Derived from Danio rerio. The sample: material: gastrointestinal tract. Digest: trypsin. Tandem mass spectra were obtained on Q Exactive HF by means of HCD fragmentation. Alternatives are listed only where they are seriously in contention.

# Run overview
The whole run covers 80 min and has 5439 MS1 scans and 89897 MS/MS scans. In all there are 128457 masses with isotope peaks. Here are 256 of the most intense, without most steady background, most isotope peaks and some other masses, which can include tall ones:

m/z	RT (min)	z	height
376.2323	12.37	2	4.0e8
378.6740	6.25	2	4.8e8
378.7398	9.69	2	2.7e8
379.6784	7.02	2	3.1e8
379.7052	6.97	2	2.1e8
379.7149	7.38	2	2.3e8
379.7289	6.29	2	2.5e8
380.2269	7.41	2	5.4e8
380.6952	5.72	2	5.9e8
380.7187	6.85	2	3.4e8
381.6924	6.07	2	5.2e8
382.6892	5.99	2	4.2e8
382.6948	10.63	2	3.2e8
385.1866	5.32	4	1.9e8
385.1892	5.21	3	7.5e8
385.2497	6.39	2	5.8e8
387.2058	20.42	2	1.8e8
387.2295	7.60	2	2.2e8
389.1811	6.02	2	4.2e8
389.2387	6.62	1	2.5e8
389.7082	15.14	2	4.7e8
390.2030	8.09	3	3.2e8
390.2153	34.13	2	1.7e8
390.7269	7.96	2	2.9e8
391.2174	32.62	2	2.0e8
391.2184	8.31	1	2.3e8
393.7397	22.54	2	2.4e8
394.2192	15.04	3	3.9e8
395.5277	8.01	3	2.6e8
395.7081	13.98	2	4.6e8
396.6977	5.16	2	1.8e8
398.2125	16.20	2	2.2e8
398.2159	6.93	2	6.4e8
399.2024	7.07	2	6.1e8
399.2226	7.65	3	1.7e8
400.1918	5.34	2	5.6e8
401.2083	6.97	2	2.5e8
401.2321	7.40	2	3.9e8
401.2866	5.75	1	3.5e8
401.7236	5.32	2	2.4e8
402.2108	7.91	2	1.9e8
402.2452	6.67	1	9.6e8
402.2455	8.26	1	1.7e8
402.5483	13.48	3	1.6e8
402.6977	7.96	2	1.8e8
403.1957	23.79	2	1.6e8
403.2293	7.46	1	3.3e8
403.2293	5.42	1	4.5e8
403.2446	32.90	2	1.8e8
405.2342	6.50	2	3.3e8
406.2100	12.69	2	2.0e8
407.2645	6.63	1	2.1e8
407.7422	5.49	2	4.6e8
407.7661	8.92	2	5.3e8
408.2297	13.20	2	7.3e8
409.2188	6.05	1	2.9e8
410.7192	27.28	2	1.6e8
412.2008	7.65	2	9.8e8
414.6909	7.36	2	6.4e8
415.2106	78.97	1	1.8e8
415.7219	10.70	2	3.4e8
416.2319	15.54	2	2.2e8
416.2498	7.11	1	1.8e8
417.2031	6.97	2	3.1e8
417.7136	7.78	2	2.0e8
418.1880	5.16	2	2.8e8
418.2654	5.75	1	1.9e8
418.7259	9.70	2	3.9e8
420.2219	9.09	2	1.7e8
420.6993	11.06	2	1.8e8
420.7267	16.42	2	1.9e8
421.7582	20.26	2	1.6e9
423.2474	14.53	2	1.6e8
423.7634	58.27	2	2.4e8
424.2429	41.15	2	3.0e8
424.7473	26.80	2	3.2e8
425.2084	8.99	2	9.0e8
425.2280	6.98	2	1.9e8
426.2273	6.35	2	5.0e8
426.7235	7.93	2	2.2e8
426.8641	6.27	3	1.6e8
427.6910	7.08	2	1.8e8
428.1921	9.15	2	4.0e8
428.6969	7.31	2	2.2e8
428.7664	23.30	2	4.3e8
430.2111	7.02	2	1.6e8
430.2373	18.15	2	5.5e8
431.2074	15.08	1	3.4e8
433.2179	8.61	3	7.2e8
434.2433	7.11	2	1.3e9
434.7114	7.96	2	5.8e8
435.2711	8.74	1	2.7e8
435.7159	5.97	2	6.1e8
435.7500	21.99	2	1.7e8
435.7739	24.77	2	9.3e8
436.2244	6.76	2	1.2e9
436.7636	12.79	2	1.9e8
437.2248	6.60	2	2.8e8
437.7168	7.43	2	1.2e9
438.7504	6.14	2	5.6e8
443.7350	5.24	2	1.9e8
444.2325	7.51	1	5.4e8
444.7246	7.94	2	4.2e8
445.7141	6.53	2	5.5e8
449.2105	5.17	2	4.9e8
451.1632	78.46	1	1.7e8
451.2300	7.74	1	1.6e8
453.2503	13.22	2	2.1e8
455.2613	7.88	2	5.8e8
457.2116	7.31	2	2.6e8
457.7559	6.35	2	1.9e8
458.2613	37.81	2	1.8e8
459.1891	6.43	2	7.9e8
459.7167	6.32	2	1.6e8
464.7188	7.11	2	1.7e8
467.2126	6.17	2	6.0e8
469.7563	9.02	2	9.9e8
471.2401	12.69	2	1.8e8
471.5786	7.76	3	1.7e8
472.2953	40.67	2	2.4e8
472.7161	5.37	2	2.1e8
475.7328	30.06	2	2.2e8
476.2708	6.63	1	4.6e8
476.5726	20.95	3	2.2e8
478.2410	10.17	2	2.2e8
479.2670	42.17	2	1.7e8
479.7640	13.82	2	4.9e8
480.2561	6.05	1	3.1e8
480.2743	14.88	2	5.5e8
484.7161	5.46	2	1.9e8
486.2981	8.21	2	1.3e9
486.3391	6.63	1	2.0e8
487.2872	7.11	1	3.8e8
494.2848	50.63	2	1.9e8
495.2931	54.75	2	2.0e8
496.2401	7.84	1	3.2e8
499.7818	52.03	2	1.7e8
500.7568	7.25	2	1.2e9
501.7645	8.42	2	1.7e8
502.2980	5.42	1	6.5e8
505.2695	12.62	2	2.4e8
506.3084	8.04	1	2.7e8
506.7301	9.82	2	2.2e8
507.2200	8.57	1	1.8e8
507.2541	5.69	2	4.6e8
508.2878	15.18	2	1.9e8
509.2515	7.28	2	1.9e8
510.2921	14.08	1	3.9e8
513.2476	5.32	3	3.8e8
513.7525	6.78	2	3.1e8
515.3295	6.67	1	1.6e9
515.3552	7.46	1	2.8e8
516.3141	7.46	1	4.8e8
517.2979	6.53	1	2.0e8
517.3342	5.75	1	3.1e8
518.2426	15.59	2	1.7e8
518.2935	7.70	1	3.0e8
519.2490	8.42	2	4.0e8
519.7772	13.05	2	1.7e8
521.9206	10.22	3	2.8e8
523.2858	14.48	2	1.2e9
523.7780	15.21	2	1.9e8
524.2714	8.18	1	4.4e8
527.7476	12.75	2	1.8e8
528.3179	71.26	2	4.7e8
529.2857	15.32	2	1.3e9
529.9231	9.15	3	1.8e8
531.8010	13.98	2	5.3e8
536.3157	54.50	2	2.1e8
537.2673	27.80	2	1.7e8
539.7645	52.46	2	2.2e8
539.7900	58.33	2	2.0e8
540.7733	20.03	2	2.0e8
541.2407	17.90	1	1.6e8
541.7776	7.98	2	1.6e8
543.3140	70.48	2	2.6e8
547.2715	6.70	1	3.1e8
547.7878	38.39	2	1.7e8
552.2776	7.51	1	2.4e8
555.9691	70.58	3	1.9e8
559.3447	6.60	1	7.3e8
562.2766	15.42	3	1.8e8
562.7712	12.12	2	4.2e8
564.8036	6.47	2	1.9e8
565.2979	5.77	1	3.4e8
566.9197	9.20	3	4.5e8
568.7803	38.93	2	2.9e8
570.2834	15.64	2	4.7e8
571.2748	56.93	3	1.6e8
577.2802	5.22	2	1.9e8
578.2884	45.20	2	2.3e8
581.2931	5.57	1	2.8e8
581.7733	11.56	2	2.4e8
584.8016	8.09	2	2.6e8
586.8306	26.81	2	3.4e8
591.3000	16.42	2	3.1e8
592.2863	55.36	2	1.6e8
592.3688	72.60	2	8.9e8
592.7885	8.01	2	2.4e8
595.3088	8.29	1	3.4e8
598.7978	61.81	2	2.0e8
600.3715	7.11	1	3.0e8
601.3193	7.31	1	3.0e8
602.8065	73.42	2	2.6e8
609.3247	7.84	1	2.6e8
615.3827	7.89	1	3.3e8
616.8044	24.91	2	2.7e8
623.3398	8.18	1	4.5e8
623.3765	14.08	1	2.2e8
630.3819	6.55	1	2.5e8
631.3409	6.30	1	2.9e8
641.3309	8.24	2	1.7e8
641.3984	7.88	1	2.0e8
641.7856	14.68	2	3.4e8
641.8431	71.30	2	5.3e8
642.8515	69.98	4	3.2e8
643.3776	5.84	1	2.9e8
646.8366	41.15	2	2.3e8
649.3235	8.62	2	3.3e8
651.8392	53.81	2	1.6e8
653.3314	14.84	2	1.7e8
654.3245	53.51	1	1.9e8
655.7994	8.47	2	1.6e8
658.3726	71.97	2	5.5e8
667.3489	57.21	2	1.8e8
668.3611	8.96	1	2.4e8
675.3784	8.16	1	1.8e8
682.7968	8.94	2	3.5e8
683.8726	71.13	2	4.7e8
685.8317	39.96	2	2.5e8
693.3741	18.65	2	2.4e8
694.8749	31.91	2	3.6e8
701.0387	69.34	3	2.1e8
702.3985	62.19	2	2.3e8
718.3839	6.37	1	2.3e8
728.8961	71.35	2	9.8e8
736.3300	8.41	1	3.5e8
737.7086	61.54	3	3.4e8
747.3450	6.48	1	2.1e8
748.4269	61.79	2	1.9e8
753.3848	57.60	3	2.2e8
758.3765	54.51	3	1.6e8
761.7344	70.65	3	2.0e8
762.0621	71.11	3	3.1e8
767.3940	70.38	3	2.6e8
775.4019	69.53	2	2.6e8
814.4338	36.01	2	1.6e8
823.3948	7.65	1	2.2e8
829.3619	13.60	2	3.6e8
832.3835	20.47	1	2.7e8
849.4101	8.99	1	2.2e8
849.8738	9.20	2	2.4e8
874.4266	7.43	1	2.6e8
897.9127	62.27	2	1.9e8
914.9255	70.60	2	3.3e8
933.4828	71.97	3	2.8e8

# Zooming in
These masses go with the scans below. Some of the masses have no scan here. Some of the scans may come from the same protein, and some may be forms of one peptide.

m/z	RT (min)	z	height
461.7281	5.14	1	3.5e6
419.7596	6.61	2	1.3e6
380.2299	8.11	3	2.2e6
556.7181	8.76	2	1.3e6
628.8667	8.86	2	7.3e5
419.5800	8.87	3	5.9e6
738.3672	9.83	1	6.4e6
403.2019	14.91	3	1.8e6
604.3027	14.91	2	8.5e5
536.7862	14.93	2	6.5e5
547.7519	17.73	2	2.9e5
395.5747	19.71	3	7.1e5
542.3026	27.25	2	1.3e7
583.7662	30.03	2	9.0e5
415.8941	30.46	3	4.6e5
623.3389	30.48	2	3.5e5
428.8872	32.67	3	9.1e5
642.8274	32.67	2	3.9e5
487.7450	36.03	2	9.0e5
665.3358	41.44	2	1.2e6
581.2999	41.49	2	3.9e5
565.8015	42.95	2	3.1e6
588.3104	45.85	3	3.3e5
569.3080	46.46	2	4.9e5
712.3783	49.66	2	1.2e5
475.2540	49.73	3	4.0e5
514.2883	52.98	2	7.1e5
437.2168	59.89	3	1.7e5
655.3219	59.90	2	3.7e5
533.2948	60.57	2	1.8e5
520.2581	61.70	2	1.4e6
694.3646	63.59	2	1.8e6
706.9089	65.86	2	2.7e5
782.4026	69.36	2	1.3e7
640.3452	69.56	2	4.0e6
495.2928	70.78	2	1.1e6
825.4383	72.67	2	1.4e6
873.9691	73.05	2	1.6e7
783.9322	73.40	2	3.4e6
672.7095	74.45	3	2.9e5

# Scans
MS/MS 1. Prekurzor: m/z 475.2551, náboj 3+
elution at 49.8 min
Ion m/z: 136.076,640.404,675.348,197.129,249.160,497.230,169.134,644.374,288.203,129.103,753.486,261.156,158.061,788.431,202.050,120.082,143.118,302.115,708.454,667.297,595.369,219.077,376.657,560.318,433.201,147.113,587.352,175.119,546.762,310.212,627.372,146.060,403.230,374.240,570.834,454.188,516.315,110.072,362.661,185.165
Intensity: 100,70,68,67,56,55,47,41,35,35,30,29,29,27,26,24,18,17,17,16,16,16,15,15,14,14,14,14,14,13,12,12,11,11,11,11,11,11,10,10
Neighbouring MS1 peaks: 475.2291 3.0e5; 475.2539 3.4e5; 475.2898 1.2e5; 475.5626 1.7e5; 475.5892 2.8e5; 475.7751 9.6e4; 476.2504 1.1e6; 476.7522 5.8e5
Assigned peaks:
110.072  imm H
175.119  y1+
288.203  y2+
403.230  y3+
454.188  b4+
516.315  y4+
587.352  y5+
644.374  y6+
667.297  b6+
675.348  y12-NH3++
Sequence: GC[Carbamidomethyl]HVVNIGALDLR [almost certain]
From: Plastin-3 (pls3, Q6DG81)

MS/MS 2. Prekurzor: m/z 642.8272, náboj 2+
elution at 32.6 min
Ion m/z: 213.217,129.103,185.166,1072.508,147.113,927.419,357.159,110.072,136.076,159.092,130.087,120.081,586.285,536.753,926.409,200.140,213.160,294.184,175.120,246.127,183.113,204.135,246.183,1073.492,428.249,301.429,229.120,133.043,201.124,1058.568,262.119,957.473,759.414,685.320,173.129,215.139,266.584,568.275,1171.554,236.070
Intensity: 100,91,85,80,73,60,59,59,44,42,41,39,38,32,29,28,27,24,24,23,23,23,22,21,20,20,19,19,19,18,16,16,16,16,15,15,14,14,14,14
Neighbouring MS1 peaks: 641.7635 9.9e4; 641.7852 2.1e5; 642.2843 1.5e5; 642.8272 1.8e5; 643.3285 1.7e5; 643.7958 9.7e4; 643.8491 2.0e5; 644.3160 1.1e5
Assigned peaks:
120.081  imm F
129.103  y1-H2O+
130.087  y1-NH3+
147.113  y1+
185.166  a2+
213.160  b2+
294.184  y2+
536.753  y9++
586.285  y10++
685.320  y5+
957.473  y8+
1072.508  y9+
1171.554  y10+
Sequence: IVDGSKFDEFK [almost certain]
From: Methylcrotonoyl-CoA carboxylase beta chain, mitochondrial (mccc2, Q6NWI5)

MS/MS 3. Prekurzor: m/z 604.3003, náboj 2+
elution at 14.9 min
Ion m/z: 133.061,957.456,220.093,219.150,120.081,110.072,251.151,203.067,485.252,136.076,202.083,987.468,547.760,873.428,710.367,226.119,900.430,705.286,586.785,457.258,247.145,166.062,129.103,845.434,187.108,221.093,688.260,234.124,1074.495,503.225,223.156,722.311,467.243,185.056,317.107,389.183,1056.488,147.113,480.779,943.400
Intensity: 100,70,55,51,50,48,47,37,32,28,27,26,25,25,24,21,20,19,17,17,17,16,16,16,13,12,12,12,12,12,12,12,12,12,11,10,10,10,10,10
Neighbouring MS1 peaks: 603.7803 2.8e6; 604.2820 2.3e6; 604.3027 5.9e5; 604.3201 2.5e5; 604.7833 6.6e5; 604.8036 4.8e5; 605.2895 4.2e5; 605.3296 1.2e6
Assigned peaks:
110.072  imm H
223.156  a2+
251.151  b2+
547.760  y10++
900.430  y8+
957.456  y9+
Sequence: LHGPGQWEGAR [highly likely]
From: Flavin-containing monooxygenase (fmo5, Q7T1D7)

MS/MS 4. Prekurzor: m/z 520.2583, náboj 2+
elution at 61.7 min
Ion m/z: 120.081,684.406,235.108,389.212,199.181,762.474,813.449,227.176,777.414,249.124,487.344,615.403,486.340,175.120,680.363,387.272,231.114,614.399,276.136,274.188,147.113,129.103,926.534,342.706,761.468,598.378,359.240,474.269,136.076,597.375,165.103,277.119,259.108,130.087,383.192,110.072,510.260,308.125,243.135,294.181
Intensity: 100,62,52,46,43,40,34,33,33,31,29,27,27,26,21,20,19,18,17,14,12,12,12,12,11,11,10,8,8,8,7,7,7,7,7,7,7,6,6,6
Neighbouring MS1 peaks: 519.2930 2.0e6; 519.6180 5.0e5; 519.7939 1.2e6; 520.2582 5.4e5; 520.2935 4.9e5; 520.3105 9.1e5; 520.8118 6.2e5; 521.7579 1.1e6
Assigned peaks:
120.081  imm F
129.103  y1-H2O+
130.087  y1-NH3+
147.113  y1+
235.108  a2+
294.181  y2+
383.192  internal PGID
389.212  y7++
510.260  y4+
680.363  y6+
777.414  y7+
Sequence: DFPGIDTFK [almost certain]
From: Flavin-containing monooxygenase (fmo5, Q7T1D7)

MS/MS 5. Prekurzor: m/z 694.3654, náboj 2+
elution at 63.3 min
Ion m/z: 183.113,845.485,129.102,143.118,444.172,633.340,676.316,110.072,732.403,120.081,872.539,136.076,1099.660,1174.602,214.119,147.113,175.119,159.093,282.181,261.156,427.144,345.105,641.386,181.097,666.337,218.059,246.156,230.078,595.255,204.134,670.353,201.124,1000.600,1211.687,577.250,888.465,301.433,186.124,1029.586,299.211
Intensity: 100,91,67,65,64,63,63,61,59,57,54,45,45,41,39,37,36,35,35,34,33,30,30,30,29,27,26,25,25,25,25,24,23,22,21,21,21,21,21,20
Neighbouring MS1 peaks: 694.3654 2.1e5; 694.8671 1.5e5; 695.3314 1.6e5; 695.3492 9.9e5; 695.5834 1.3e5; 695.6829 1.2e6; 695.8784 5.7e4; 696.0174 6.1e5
Assigned peaks:
129.102  y1-H2O+
147.113  y1+
159.093  imm W
186.124  a2+
214.119  b2+
261.156  y2+
345.105  internal NDD
427.144  b4-NH3+
444.172  b4+
633.340  y5+
732.403  y6+
845.485  y7+
1174.602  y10+
Sequence: VNDDVIVSWVNK [almost certain]
From: Plastin-3 (pls3, Q6DG81)

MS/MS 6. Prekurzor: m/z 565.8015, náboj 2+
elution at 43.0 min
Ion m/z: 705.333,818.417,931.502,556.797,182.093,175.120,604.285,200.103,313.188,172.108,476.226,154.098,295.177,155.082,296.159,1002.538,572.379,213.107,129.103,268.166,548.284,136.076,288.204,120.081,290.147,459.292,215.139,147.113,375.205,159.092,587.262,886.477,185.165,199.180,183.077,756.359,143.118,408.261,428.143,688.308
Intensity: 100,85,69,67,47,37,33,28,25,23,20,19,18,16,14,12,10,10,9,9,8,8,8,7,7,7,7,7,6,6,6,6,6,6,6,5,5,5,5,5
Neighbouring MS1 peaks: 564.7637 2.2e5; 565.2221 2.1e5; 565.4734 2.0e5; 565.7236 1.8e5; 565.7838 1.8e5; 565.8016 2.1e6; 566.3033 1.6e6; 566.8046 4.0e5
Assigned peaks:
159.092  imm W
172.108  a2+
175.120  y1+
182.093  b2-H2O+
183.077  b2-NH3+
200.103  b2+
215.139  internal LT
290.147  y2+
295.177  b3-H2O+
296.159  b3-NH3+
313.188  b3+
408.261  b4-H2O+
476.226  y3+
556.797  prec-H2O++
587.262  y4-NH3+
604.285  y4+
688.308  y5-NH3+
705.333  y5+
818.417  y6+
931.502  y7+
1002.538  y8+
Sequence: QAILTQWDR [almost certain]
From: Flavin-containing monooxygenase (fmo5, Q7T1D7)

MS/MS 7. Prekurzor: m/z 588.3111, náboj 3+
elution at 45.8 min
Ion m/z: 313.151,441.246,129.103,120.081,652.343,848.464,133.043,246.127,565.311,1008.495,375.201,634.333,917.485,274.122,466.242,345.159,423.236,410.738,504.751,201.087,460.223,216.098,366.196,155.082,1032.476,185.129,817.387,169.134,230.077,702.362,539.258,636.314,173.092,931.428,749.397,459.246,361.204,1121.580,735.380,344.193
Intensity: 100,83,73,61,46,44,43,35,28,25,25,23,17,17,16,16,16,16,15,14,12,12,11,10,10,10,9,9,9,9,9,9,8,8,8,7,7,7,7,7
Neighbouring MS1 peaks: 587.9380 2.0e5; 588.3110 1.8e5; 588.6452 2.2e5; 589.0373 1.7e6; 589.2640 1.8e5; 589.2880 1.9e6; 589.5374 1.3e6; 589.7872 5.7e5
Assigned peaks: -
Sequence: no confident match

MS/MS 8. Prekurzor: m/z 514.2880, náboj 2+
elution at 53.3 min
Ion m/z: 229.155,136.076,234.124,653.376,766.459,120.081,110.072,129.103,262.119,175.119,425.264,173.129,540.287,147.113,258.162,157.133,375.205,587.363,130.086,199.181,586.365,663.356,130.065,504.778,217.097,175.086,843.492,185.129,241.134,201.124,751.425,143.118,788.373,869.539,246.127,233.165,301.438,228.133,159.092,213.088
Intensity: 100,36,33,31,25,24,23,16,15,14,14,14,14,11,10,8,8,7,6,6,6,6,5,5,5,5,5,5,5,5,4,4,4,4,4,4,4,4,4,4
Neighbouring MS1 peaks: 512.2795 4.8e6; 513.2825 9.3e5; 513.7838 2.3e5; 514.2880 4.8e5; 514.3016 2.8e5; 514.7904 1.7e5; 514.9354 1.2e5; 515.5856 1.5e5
Assigned peaks:
110.072  imm H
120.081  imm F
175.119  y1+
234.124  a2+
262.119  b2+
375.205  b3+
425.264  y3+
540.287  y4+
653.376  y5+
766.459  y6+
Sequence: NFILDHLR [almost certain]
From: Protein O-glucosyltransferase 1 (poglut1, Q32LR4)

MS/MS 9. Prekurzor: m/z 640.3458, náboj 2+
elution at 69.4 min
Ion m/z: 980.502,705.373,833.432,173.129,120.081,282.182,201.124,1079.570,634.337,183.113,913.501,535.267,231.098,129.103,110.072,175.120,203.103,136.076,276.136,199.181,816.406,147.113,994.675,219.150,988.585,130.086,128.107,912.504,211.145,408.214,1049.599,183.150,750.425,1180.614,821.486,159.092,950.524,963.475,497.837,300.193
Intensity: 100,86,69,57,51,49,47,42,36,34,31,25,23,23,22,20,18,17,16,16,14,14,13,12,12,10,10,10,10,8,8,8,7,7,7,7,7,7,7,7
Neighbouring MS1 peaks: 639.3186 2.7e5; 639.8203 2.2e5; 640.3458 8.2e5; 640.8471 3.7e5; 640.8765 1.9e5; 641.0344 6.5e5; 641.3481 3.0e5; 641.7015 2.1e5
Assigned peaks:
120.081  imm F
173.129  a2+
175.120  y1+
183.113  b2-H2O+
201.124  b2+
276.136  internal FQ
282.182  b3-H2O+
300.193  b3+
408.214  y7-H2O++
535.267  y4+
634.337  y5+
705.373  y6+
816.406  y7-NH3+
833.432  y7+
963.475  y8-NH3+
980.502  y8+
1079.570  y9+
1180.614  y10+
Sequence: VTVFQAVC[Carbamidomethyl]SLR [almost certain]
From: Bridging integrator 2a isoform X1 (bin2a, A0AC58IJR4)

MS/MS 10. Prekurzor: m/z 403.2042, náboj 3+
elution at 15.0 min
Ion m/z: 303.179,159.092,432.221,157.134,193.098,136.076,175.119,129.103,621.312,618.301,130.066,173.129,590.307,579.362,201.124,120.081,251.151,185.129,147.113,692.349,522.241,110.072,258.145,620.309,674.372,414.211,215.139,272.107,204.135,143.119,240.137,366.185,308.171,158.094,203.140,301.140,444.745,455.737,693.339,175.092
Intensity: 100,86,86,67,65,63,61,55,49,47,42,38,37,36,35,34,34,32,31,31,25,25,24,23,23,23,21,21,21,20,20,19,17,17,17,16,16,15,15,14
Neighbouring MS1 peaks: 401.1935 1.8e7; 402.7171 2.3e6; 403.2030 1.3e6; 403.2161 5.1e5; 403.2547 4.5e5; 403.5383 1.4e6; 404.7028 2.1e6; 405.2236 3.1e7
Assigned peaks:
110.072  imm H
158.094  y1-NH3+
159.092  imm W
175.119  y1+
251.151  b2+
301.140  y5-NH3++
303.179  y3+
308.171  b3+
414.211  y4-H2O+
432.221  y4+
590.307  b6+
618.301  y5+
Sequence: LHGPGQWEGAR [almost certain]
From: Flavin-containing monooxygenase (fmo5, Q7T1D7)

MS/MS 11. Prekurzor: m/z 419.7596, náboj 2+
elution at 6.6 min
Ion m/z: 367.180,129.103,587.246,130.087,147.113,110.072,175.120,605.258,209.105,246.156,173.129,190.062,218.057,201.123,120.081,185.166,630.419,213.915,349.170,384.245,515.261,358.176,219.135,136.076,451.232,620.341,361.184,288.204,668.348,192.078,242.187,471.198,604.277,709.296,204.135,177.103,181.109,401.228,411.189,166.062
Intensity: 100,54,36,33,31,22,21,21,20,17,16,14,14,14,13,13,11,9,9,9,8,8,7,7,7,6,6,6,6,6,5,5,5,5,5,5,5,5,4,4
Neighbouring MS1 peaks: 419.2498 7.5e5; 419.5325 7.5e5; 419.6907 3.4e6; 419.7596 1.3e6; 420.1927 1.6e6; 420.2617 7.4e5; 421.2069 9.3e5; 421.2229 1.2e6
Assigned peaks:
110.072  imm H
129.103  y1-H2O+
130.087  y1-NH3+
147.113  y1+
181.109  a2+
209.105  b2+
384.245  y6++
451.232  b4+
630.419  y5+
Sequence: AHLEIKK [almost certain]
From: Lanosterol 14-alpha demethylase (cyp51, Q1JPY5)

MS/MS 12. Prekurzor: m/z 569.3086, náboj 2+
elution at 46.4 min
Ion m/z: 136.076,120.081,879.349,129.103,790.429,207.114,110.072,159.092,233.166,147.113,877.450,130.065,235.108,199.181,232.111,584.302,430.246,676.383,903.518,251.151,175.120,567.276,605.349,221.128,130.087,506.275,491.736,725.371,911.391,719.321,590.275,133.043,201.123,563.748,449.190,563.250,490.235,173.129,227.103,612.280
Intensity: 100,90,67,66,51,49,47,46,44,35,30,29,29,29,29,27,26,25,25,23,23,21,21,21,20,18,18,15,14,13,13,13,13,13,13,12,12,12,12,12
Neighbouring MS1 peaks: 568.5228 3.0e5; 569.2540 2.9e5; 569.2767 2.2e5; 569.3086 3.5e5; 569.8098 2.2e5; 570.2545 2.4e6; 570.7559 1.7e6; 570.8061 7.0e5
Assigned peaks:
136.076  imm Y
175.120  y1+
207.114  a2+
235.108  b2+
506.275  y4+
605.349  y5+
676.383  y6+
790.429  y7+
903.518  y8+
Sequence: AYLNAVTVMR [almost certain]
From: Bridging integrator 2a isoform X1 (bin2a, A0AC58IJR4)

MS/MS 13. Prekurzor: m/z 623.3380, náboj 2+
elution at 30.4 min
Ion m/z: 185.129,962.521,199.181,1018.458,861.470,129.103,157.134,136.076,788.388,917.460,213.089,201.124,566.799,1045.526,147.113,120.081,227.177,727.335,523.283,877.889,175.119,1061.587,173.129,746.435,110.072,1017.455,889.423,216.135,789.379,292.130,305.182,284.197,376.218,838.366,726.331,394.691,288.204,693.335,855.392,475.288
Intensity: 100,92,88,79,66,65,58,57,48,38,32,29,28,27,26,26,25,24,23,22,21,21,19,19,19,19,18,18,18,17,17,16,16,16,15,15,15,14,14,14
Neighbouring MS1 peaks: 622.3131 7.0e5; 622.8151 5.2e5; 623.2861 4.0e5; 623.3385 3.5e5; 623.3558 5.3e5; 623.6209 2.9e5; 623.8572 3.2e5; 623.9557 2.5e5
Assigned peaks:
173.129  a2+
175.119  y1+
201.124  b2+
288.204  y2+
523.283  y8++
566.799  y9++
917.460  y7+
Sequence: ISKEELEELR [highly likely]
From: Plastin-3 (pls3, Q6DG81)

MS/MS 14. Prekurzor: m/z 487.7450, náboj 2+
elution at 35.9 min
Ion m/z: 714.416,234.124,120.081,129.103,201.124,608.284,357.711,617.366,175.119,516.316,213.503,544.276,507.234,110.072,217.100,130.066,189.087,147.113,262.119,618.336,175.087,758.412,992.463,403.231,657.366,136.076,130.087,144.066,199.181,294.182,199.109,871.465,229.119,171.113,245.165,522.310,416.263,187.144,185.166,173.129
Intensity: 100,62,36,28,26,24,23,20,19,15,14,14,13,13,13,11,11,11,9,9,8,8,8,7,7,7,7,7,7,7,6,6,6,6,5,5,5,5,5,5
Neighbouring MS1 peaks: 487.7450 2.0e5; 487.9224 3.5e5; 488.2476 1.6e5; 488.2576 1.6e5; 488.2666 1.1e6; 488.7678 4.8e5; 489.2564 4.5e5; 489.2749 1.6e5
Assigned peaks:
120.081  imm F
129.103  y1-H2O+
130.087  y1-NH3+
136.076  imm Y
147.113  y1+
189.087  a2+
294.182  y2+
544.276  y4+
657.366  y5+
758.412  y6+
Sequence: DTTISYFK [highly likely]
From: Fermitin family homolog 1 (fermt1, A0AC58I6D8)

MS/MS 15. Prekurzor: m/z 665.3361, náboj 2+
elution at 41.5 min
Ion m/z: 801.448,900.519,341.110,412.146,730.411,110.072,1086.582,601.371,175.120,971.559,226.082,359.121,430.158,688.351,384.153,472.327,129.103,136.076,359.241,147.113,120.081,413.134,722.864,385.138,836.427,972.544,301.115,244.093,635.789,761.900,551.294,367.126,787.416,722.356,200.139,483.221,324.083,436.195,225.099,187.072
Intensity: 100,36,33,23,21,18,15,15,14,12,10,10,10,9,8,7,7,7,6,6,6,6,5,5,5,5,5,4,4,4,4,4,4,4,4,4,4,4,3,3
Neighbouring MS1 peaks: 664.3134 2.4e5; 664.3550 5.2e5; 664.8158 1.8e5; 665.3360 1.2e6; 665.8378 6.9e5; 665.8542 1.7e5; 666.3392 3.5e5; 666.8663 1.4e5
Assigned peaks:
175.120  y1+
187.072  internal DA
226.082  b2-H2O+
244.093  b2+
301.115  internal NDA
341.110  b3-H2O+
359.121  b3+
359.241  y3+
412.146  b4-H2O+
413.134  b4-NH3+
430.158  b4+
472.327  y4+
601.371  y5+
730.411  y6+
801.448  y7+
900.519  y8+
971.559  y9+
1086.582  y10+
Sequence: ENDAVAEEIAIR [almost certain]
From: Protein O-glucosyltransferase 1 (poglut1, Q32LR4)

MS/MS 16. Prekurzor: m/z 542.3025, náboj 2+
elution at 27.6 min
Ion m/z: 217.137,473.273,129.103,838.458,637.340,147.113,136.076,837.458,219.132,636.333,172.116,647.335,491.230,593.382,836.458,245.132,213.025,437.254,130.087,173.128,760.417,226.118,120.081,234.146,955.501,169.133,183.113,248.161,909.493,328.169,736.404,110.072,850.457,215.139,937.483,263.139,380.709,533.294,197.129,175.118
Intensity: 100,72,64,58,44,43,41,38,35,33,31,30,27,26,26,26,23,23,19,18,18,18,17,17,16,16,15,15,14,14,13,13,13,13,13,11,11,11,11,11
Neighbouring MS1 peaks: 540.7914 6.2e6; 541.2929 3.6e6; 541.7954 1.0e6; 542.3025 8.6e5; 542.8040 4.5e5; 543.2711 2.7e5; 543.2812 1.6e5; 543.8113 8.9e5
Assigned peaks:
129.103  y1-H2O+
130.087  y1-NH3+
147.113  y1+
183.113  a2+
234.146  y2+
380.709  y6++
437.254  y7++
491.230  y4+
533.294  prec-H2O++
593.382  b5+
647.335  y5+
760.417  y6+
850.457  b7+
937.483  b8+
Sequence: [Gln->pyro-Glu]-QVLLRPC[Carbamidomethyl]SK [almost certain]
From: Small ribosomal subunit protein uS8 (rps15a, Q6Q420)

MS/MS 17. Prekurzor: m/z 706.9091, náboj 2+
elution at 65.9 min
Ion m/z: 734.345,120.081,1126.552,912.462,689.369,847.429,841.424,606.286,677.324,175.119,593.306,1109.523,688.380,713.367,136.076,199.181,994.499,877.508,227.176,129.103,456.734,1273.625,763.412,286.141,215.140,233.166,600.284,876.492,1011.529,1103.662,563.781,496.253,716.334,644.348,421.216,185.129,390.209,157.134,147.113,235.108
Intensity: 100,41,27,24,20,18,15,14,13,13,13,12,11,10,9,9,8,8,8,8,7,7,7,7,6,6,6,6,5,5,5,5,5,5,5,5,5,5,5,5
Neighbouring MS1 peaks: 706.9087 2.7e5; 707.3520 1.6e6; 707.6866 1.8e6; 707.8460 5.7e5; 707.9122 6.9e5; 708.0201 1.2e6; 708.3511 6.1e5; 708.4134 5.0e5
Assigned peaks: -
Sequence: no peptide assigned

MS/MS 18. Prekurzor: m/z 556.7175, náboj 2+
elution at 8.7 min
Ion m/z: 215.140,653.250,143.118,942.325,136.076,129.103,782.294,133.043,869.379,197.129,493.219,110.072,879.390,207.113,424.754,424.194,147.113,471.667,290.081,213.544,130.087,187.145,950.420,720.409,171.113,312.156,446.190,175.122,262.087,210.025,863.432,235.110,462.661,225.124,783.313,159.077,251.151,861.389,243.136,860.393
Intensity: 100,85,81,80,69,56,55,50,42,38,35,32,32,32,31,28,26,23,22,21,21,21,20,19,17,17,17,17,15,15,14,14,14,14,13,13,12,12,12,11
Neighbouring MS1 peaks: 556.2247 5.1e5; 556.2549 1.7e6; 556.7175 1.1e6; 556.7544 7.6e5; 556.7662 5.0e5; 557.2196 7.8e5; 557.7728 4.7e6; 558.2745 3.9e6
Assigned peaks:
133.043  imm C(cam)
143.118  a2+
171.113  b2+
175.122  y1+
462.661  y7-H2O++
471.667  y7++
493.219  y4+
653.250  y5+
782.294  y6+
942.325  y7+
Sequence: GIC[Carbamidomethyl]EC[Carbamidomethyl]GTC[Carbamidomethyl]R [almost certain]
From: Integrin beta (itgb1a, A0A8M6YW86)

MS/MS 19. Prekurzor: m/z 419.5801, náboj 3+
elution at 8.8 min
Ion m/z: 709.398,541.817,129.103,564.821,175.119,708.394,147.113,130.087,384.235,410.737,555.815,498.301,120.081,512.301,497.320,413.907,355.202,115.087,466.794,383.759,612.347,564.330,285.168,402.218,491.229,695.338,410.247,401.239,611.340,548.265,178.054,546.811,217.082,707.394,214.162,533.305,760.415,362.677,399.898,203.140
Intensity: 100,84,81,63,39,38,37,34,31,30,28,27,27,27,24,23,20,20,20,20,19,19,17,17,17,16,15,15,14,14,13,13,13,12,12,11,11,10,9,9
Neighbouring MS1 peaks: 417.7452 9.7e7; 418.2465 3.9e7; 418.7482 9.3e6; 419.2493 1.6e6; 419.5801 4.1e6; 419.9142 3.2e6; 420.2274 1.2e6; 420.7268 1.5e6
Against scan 16, the neutral mass is about 173.13 Da heavier. Shared peaks include scan 16's y1+, y4+ and y6+.
Assigned peaks:
129.103  y1-H2O+
130.087  y1-NH3+
147.113  y1+
285.168  b2+
383.759  b6++
384.235  b3+
413.907  prec-NH3+++
491.229  y4+
497.320  b4+
512.301  b8++
541.817  y9-H2O++
546.811  b9-H2O++
555.815  b9++
760.415  y6+
Sequence: RQVLLRPC[Carbamidomethyl]SK [almost certain]
From: Small ribosomal subunit protein uS8 (rps15a, Q6Q420)

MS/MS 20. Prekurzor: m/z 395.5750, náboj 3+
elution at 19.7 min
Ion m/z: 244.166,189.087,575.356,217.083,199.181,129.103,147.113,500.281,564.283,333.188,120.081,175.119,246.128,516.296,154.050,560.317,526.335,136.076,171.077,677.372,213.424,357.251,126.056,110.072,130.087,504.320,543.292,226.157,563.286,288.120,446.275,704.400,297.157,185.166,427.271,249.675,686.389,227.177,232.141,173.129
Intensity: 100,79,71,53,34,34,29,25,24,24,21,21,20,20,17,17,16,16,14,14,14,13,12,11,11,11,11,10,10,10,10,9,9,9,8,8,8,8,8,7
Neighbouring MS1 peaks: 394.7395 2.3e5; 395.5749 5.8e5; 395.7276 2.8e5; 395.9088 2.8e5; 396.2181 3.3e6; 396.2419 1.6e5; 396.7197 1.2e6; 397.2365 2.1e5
Assigned peaks:
175.119  y1+
232.141  y2+
297.157  b3-NH3+
333.188  y3+
427.271  b4+
446.275  y4+
526.335  b5+
543.292  y5-NH3+
560.317  y5+
Sequence: AGK[Carbamidomethyl]IVVNLTGR [less likely] or [Carbamidomethyl]-AGKIVVNLTGR [less likely]
The peaks do not settle the modification site.
From: Small ribosomal subunit protein uS8 (rps15a, Q6Q420), if the peptide is right

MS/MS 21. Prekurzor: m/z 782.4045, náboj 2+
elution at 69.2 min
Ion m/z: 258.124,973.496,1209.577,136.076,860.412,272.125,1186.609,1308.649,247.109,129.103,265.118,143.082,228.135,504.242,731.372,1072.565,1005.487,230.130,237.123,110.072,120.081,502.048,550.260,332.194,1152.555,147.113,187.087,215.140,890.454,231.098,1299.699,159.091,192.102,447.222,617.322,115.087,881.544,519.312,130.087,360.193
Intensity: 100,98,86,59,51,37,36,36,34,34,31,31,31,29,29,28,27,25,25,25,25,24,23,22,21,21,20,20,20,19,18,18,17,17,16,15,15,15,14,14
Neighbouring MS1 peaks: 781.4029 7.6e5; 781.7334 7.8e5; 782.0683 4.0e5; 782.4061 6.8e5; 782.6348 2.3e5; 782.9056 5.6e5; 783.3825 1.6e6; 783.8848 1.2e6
Assigned peaks:
129.103  y1-H2O+
130.087  y1-NH3+
136.076  imm Y
147.113  y1+
215.140  internal TL
228.135  internal LN
237.123  a2+
247.109  b2-H2O+
265.118  b2+
332.194  y3+
360.193  b3-H2O+
447.222  y4+
504.242  y5+
617.322  y6+
731.372  y7+
860.412  y8+
973.496  y9+
1072.565  y10+
1186.609  y11+
1299.699  y12+
Sequence: YTLNVLENLGDGQK [almost certain]
From: Plastin-3 (pls3, Q6DG81)
Likely co-fragmented peptide: AWVGFDNQESITAK [z=2] - b2+ 258.124, y5+ 519.312, y8+ 890.454, y9+ 1005.487, y10+ 1152.555, y11+ 1209.577, y12+ 1308.649

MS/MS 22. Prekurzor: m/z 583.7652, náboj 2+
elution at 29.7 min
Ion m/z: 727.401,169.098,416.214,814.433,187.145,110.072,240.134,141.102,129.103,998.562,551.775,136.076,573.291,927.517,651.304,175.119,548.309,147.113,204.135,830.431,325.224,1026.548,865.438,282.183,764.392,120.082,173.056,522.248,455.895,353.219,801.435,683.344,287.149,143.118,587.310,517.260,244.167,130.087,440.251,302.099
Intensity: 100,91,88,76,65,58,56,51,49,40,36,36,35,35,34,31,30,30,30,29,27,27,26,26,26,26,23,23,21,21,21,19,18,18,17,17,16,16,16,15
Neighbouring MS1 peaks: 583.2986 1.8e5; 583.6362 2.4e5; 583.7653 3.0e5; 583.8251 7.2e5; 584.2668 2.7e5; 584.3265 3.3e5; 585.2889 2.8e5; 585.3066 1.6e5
Assigned peaks:
129.103  y1-H2O+
130.087  y1-NH3+
147.113  y1+
173.056  b2+
302.099  b3+
587.310  y5-CH4SO+
651.304  y5+
764.392  y6+
801.435  y7-CH4SO+
865.438  y7+
Sequence: DGETLEDLM[Oxidation]K [highly likely]
From: Plastin-3 (pls3, Q6DG81)

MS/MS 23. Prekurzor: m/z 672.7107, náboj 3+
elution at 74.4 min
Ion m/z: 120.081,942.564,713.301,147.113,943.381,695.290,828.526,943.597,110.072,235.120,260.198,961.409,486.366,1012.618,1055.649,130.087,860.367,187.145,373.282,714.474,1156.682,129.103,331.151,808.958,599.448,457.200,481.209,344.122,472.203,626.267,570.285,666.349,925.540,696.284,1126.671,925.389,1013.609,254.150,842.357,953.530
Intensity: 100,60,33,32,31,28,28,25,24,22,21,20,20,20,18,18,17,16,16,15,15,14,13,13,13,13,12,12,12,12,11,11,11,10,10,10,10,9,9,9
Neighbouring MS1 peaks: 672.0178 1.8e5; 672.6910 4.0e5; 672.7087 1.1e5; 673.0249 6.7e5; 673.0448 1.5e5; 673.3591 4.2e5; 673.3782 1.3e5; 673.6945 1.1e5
Assigned peaks:
120.081  imm F
254.150  b3-H2O+
808.958  y14++
828.526  y7+
1012.618  y9+
1126.671  y10+
Sequence: ASLQTFLENPSALLDKIR [about even]
From: Flavin-containing monooxygenase (fmo5, Q7T1D7), if the peptide is right
Likely co-fragmented peptide: HPNYNSFTINNDILLIK [z=3] - y1+ 147.113, b2+ 235.120, y2+ 260.198, y3+ 373.282, y4+ 486.366, y5+ 599.448, b5+ 626.267, b6+ 713.301, y6+ 714.474, b7+ 860.367, y8+ 942.564, y9+ 1055.649

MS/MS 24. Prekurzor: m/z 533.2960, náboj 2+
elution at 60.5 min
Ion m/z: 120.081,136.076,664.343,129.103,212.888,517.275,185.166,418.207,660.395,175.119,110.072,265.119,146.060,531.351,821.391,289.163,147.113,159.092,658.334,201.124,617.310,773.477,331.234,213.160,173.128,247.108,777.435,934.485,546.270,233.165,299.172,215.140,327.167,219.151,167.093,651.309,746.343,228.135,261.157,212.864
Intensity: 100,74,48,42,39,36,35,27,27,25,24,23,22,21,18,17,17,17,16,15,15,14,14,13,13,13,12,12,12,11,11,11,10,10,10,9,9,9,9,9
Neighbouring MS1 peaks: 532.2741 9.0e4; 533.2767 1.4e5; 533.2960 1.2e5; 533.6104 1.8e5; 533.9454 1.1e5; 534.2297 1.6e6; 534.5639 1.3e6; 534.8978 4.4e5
Assigned peaks:
129.103  y1-H2O+
136.076  imm Y
147.113  y1+
201.124  y2-NH3+
265.119  a2+
331.234  y3+
531.351  y5+
660.395  y6+
773.477  y7+
Sequence: EYLESLLAK [almost certain]
From: Vasoactive intestinal peptide b isoform X1 (vipb, A0A8M9Q6Y9)
Likely co-fragmented peptide: KNPNGFYLFVEGGR [z=3] - y1+ 175.119, y3+ 289.163, y4+ 418.207, y5+ 517.275, b6+ 658.334, y6+ 664.343, b7+ 821.391, b8+ 934.485

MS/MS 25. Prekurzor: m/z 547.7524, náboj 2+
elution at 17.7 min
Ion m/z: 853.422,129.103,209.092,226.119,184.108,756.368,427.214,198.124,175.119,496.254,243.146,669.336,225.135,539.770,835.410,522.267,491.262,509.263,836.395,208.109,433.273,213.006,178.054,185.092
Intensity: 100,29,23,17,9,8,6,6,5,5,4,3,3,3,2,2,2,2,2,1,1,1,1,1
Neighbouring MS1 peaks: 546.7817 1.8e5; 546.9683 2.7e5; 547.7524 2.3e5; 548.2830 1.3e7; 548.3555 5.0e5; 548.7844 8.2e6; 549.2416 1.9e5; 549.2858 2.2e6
Assigned peaks:
175.119  y1+
Sequence: MLQMAEESR [about even]
From: Synaptosomal-associated protein (snap23.1, A0A8M2B5L7), if the peptide is right

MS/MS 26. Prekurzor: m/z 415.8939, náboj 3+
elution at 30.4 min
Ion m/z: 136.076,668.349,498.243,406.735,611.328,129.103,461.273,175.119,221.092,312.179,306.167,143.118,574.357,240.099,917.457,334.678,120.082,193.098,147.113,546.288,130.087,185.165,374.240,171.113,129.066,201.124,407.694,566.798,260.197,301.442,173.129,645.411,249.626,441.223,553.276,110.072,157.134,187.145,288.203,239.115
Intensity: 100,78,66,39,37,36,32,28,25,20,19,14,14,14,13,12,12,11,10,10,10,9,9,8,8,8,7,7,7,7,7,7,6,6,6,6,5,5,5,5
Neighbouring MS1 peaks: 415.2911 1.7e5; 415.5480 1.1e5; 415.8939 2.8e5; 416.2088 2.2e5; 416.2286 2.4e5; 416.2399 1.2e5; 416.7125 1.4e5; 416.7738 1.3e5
Same neutral mass as scan 13, at another charge and at about the same time. Shared peaks include scan 13's b2+, y1+, y2+, y7+ and y9++.
Assigned peaks:
173.129  a2+
175.119  y1+
201.124  b2+
288.203  y2+
546.288  y4+
566.798  y9++
917.457  y7+
Sequence: ISKEELEELR [highly likely]
From: Plastin-3 (pls3, Q6DG81)

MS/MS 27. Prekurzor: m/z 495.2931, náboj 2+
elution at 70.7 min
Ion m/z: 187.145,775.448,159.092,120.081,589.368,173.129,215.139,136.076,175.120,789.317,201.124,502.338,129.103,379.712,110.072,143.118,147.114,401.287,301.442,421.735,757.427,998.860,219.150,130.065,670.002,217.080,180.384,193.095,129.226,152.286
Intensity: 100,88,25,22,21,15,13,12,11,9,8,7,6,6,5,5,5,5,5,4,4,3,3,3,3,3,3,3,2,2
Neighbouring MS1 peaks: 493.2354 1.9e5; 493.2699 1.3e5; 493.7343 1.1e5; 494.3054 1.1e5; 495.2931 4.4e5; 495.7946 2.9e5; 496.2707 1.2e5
Assigned peaks:
159.092  imm W
175.120  y1+
187.145  a2+
215.139  b2+
379.712  y6-NH3++
401.287  y3+
502.338  y4+
589.368  y5+
775.448  y6+
Sequence: TIWSTLLR [almost certain]
From: Lanosterol 14-alpha demethylase (cyp51, Q1JPY5)

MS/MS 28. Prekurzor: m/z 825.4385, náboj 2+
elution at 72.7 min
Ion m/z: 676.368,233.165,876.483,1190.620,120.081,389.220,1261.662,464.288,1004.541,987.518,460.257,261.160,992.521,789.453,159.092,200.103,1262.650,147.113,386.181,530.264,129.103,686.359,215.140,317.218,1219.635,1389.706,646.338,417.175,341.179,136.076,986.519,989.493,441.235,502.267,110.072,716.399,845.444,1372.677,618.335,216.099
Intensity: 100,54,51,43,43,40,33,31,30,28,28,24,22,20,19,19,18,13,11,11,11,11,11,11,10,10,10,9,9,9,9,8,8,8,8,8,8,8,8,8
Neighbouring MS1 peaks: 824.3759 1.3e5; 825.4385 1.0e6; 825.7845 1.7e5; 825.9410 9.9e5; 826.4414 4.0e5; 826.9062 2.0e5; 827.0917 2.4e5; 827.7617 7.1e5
Assigned peaks:
120.081  imm F
129.103  y1-H2O+
147.113  y1+
159.092  imm W
200.103  internal QA
216.099  internal QS
233.165  a2+
261.160  b2+
317.218  y3+
386.181  internal QAW
389.220  b3+
417.175  internal PDFG
460.257  b4+
464.288  y4+
530.264  internal PDFGI
646.338  b5+
676.368  y6+
686.359  y12-H2O++
789.453  y7+
876.483  y8+
987.518  y9-NH3+
1004.541  y9+
1190.620  y10+
1261.662  y11+
1372.677  b12-H2O+
1389.706  y12+
Sequence: FIQAWQSLPDFGIK [almost certain]
From: Fermitin family homolog 1 (fermt1, A0AC58I6D8)

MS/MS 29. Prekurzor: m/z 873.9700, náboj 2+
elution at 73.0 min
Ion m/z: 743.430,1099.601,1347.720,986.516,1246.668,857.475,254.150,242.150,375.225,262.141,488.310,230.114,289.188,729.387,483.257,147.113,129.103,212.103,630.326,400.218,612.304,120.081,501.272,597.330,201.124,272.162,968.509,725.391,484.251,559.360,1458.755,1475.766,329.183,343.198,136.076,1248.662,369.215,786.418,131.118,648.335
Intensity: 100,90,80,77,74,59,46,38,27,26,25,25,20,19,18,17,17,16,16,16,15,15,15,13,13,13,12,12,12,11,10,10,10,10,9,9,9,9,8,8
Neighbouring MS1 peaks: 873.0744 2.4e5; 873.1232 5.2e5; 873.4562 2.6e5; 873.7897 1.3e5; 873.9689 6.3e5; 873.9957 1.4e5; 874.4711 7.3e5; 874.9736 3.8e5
Assigned peaks:
120.081  imm F
129.103  y1-H2O+
147.113  y1+
201.124  internal SL
212.103  internal NP
230.114  internal QT
242.150  internal LQ
254.150  b3-H2O+
262.141  y2+
272.162  b3+
329.183  internal SLQ
343.198  internal LQT
369.215  internal PSAL
375.225  y3+
400.218  b4+
483.257  b5-H2O+
488.310  y4+
501.272  b5+
630.326  b6-H2O+
648.335  b6+
729.387  y13-H2O++
743.430  y7+
786.418  y14-NH3++
857.475  y8+
968.509  y9-H2O+
986.516  y9+
1099.601  y10+
1246.668  y11+
1347.720  y12+
1458.755  y13-NH3+
1475.766  y13+
Sequence: ASLQTFLENPSALLDK [almost certain]
From: Flavin-containing monooxygenase (fmo5, Q7T1D7)

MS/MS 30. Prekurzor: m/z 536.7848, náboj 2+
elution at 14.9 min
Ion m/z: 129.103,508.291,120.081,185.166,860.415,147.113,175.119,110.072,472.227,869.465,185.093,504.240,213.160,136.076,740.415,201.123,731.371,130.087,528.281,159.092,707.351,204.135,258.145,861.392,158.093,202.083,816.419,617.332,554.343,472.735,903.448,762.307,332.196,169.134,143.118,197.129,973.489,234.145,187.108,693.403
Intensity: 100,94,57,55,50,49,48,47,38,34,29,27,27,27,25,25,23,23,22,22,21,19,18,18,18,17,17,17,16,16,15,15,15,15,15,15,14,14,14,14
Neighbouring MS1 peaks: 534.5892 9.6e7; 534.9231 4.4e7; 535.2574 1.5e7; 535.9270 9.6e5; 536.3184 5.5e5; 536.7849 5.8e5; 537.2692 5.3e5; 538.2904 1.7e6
Against scan 21, the neutral mass is about 491.24 Da lighter. Recurring here: that scan's y1+, y3+, y5+, y6+, y7+, y8+ and y9+.
Assigned peaks:
129.103  y1-H2O+
130.087  y1-NH3+
147.113  y1+
185.166  a2+
213.160  b2+
258.145  y2-NH3+
332.196  y3+
504.240  y5+
528.281  prec-NH3++
617.332  y6+
731.371  y7+
860.415  y8+
973.489  y9+
Sequence: VLENLGDGQK [almost certain]
From: Plastin-3 (pls3, Q6DG81)

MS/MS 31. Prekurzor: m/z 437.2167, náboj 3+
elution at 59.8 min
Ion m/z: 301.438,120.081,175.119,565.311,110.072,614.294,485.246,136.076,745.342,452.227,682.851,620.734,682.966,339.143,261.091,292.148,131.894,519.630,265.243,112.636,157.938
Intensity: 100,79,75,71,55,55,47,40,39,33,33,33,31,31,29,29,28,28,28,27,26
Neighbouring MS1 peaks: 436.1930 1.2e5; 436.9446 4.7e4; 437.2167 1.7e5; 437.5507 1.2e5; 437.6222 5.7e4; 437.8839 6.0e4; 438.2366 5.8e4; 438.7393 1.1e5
Assigned peaks:
110.072  imm H
120.081  imm F
136.076  imm Y
175.119  y1+
261.091  internal ME
339.143  b3+
452.227  b4+
485.246  y3+
565.311  b5+
614.294  y4+
745.342  y5+
Sequence: HNSLIMEYFR [almost certain]
From: Flavin-containing monooxygenase (fmo5, Q7T1D7)

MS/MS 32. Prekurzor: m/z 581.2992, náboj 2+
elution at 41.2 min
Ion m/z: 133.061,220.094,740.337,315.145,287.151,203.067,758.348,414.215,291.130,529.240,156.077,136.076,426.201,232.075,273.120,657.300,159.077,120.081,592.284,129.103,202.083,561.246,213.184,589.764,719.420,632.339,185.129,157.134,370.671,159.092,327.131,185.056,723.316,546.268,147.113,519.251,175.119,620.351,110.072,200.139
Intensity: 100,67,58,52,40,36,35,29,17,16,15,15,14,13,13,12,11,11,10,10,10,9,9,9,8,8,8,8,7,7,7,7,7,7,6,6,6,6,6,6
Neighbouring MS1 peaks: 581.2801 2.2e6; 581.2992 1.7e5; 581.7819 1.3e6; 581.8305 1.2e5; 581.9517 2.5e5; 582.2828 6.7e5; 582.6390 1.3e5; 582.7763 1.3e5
Assigned peaks:
129.103  y1-H2O+
147.113  y1+
719.420  y6+
Sequence: NNDVLQTVMK [about even] or REENQTIGSK [less likely]
Another sequence also explains some of the peaks.
From: Bridging integrator 2a isoform X1 (bin2a, A0AC58IJR4), if the peptide is right

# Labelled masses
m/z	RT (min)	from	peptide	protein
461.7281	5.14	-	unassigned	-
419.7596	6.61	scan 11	AHLEIKK	cyp51
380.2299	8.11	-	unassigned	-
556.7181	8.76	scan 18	GIC[Carbamidomethyl]EC[Carbamidomethyl]GTC[Carbamidomethyl]R	itgb1a
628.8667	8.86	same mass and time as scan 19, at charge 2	RQVLLRPC[Carbamidomethyl]SK	rps15a
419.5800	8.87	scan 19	RQVLLRPC[Carbamidomethyl]SK	rps15a
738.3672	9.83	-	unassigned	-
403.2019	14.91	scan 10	LHGPGQWEGAR	fmo5
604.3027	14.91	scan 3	LHGPGQWEGAR	fmo5
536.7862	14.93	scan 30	VLENLGDGQK	pls3
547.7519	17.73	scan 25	MLQMAEESR (uncertain)	snap23.1, if the peptide is right
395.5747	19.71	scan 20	AGK[Carbamidomethyl]IVVNLTGR (only a guess)	rps15a, if the peptide is right
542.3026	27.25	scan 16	[Gln->pyro-Glu]-QVLLRPC[Carbamidomethyl]SK	rps15a
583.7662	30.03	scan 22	DGETLEDLM[Oxidation]K	pls3
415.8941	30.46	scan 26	ISKEELEELR	pls3
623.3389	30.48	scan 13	ISKEELEELR	pls3
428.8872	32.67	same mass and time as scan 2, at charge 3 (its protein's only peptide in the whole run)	IVDGSKFDEFK	mccc2 (rests on one peptide)
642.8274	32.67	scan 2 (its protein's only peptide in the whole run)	IVDGSKFDEFK	mccc2 (rests on one peptide)
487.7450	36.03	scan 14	DTTISYFK	fermt1
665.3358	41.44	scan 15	ENDAVAEEIAIR	poglut1
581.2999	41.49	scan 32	NNDVLQTVMK (uncertain)	bin2a, if the peptide is right
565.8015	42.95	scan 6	QAILTQWDR	fmo5
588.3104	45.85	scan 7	unassigned	-
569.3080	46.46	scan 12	AYLNAVTVMR	bin2a
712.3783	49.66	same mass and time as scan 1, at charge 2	GC[Carbamidomethyl]HVVNIGALDLR	pls3
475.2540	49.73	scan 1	GC[Carbamidomethyl]HVVNIGALDLR	pls3
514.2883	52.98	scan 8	NFILDHLR	poglut1
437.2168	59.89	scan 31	HNSLIMEYFR	fmo5
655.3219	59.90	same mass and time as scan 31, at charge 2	HNSLIMEYFR	fmo5
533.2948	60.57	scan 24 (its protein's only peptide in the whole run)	EYLESLLAK	vipb (rests on one peptide)
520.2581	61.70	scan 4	DFPGIDTFK	fmo5
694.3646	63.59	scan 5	VNDDVIVSWVNK	pls3
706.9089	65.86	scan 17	unassigned	-
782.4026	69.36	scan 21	YTLNVLENLGDGQK	pls3
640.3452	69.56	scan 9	VTVFQAVC[Carbamidomethyl]SLR	bin2a
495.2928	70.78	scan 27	TIWSTLLR	cyp51
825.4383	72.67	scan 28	FIQAWQSLPDFGIK	fermt1
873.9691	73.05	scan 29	ASLQTFLENPSALLDK	fmo5
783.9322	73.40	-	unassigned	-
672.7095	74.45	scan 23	ASLQTFLENPSALLDKIR (uncertain)	fmo5, if the peptide is right

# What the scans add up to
- Scans 1, 5, 13, 21, 22, 26 and 30: 6 peptides of Plastin-3 (pls3, Q6DG81). These scans cover residues 5-14, 204-216, 253-262 and 502-527 of its 627 residues.
- Scans 3, 4, 6, 10, 29 and 31: 5 peptides of Flavin-containing monooxygenase (fmo5, Q7T1D7). These scans cover residues 83-92, 160-168, 476-495 and 535-550 of its 560 residues. Scan 23 may belong here too.
- Scans 8 and 15: 2 peptides of Protein O-glucosyltransferase 1 (poglut1, Q32LR4). These scans cover residues 327-338 and 341-348 of its 389 residues.
- Scans 9 and 12: 2 peptides of Bridging integrator 2a isoform X1 (bin2a, A0AC58IJR4). These scans cover residues 99-108 and 240-250 of its 492 residues. Scan 32 may belong here too.
- Scans 11 and 27: 2 peptides of Lanosterol 14-alpha demethylase (cyp51, Q1JPY5). These scans cover residues 248-254 and 453-460 of its 499 residues.
- Scans 14 and 28: 2 peptides of Fermitin family homolog 1 (fermt1, A0AC58I6D8). These scans cover residues 381-388 and 539-552 of its 661 residues.
- Scans 16 and 19: 2 peptides of Small ribosomal subunit protein uS8 (rps15a, Q6Q420). These scans cover residues 23-32 of its 130 residues. Scan 20 may belong here too.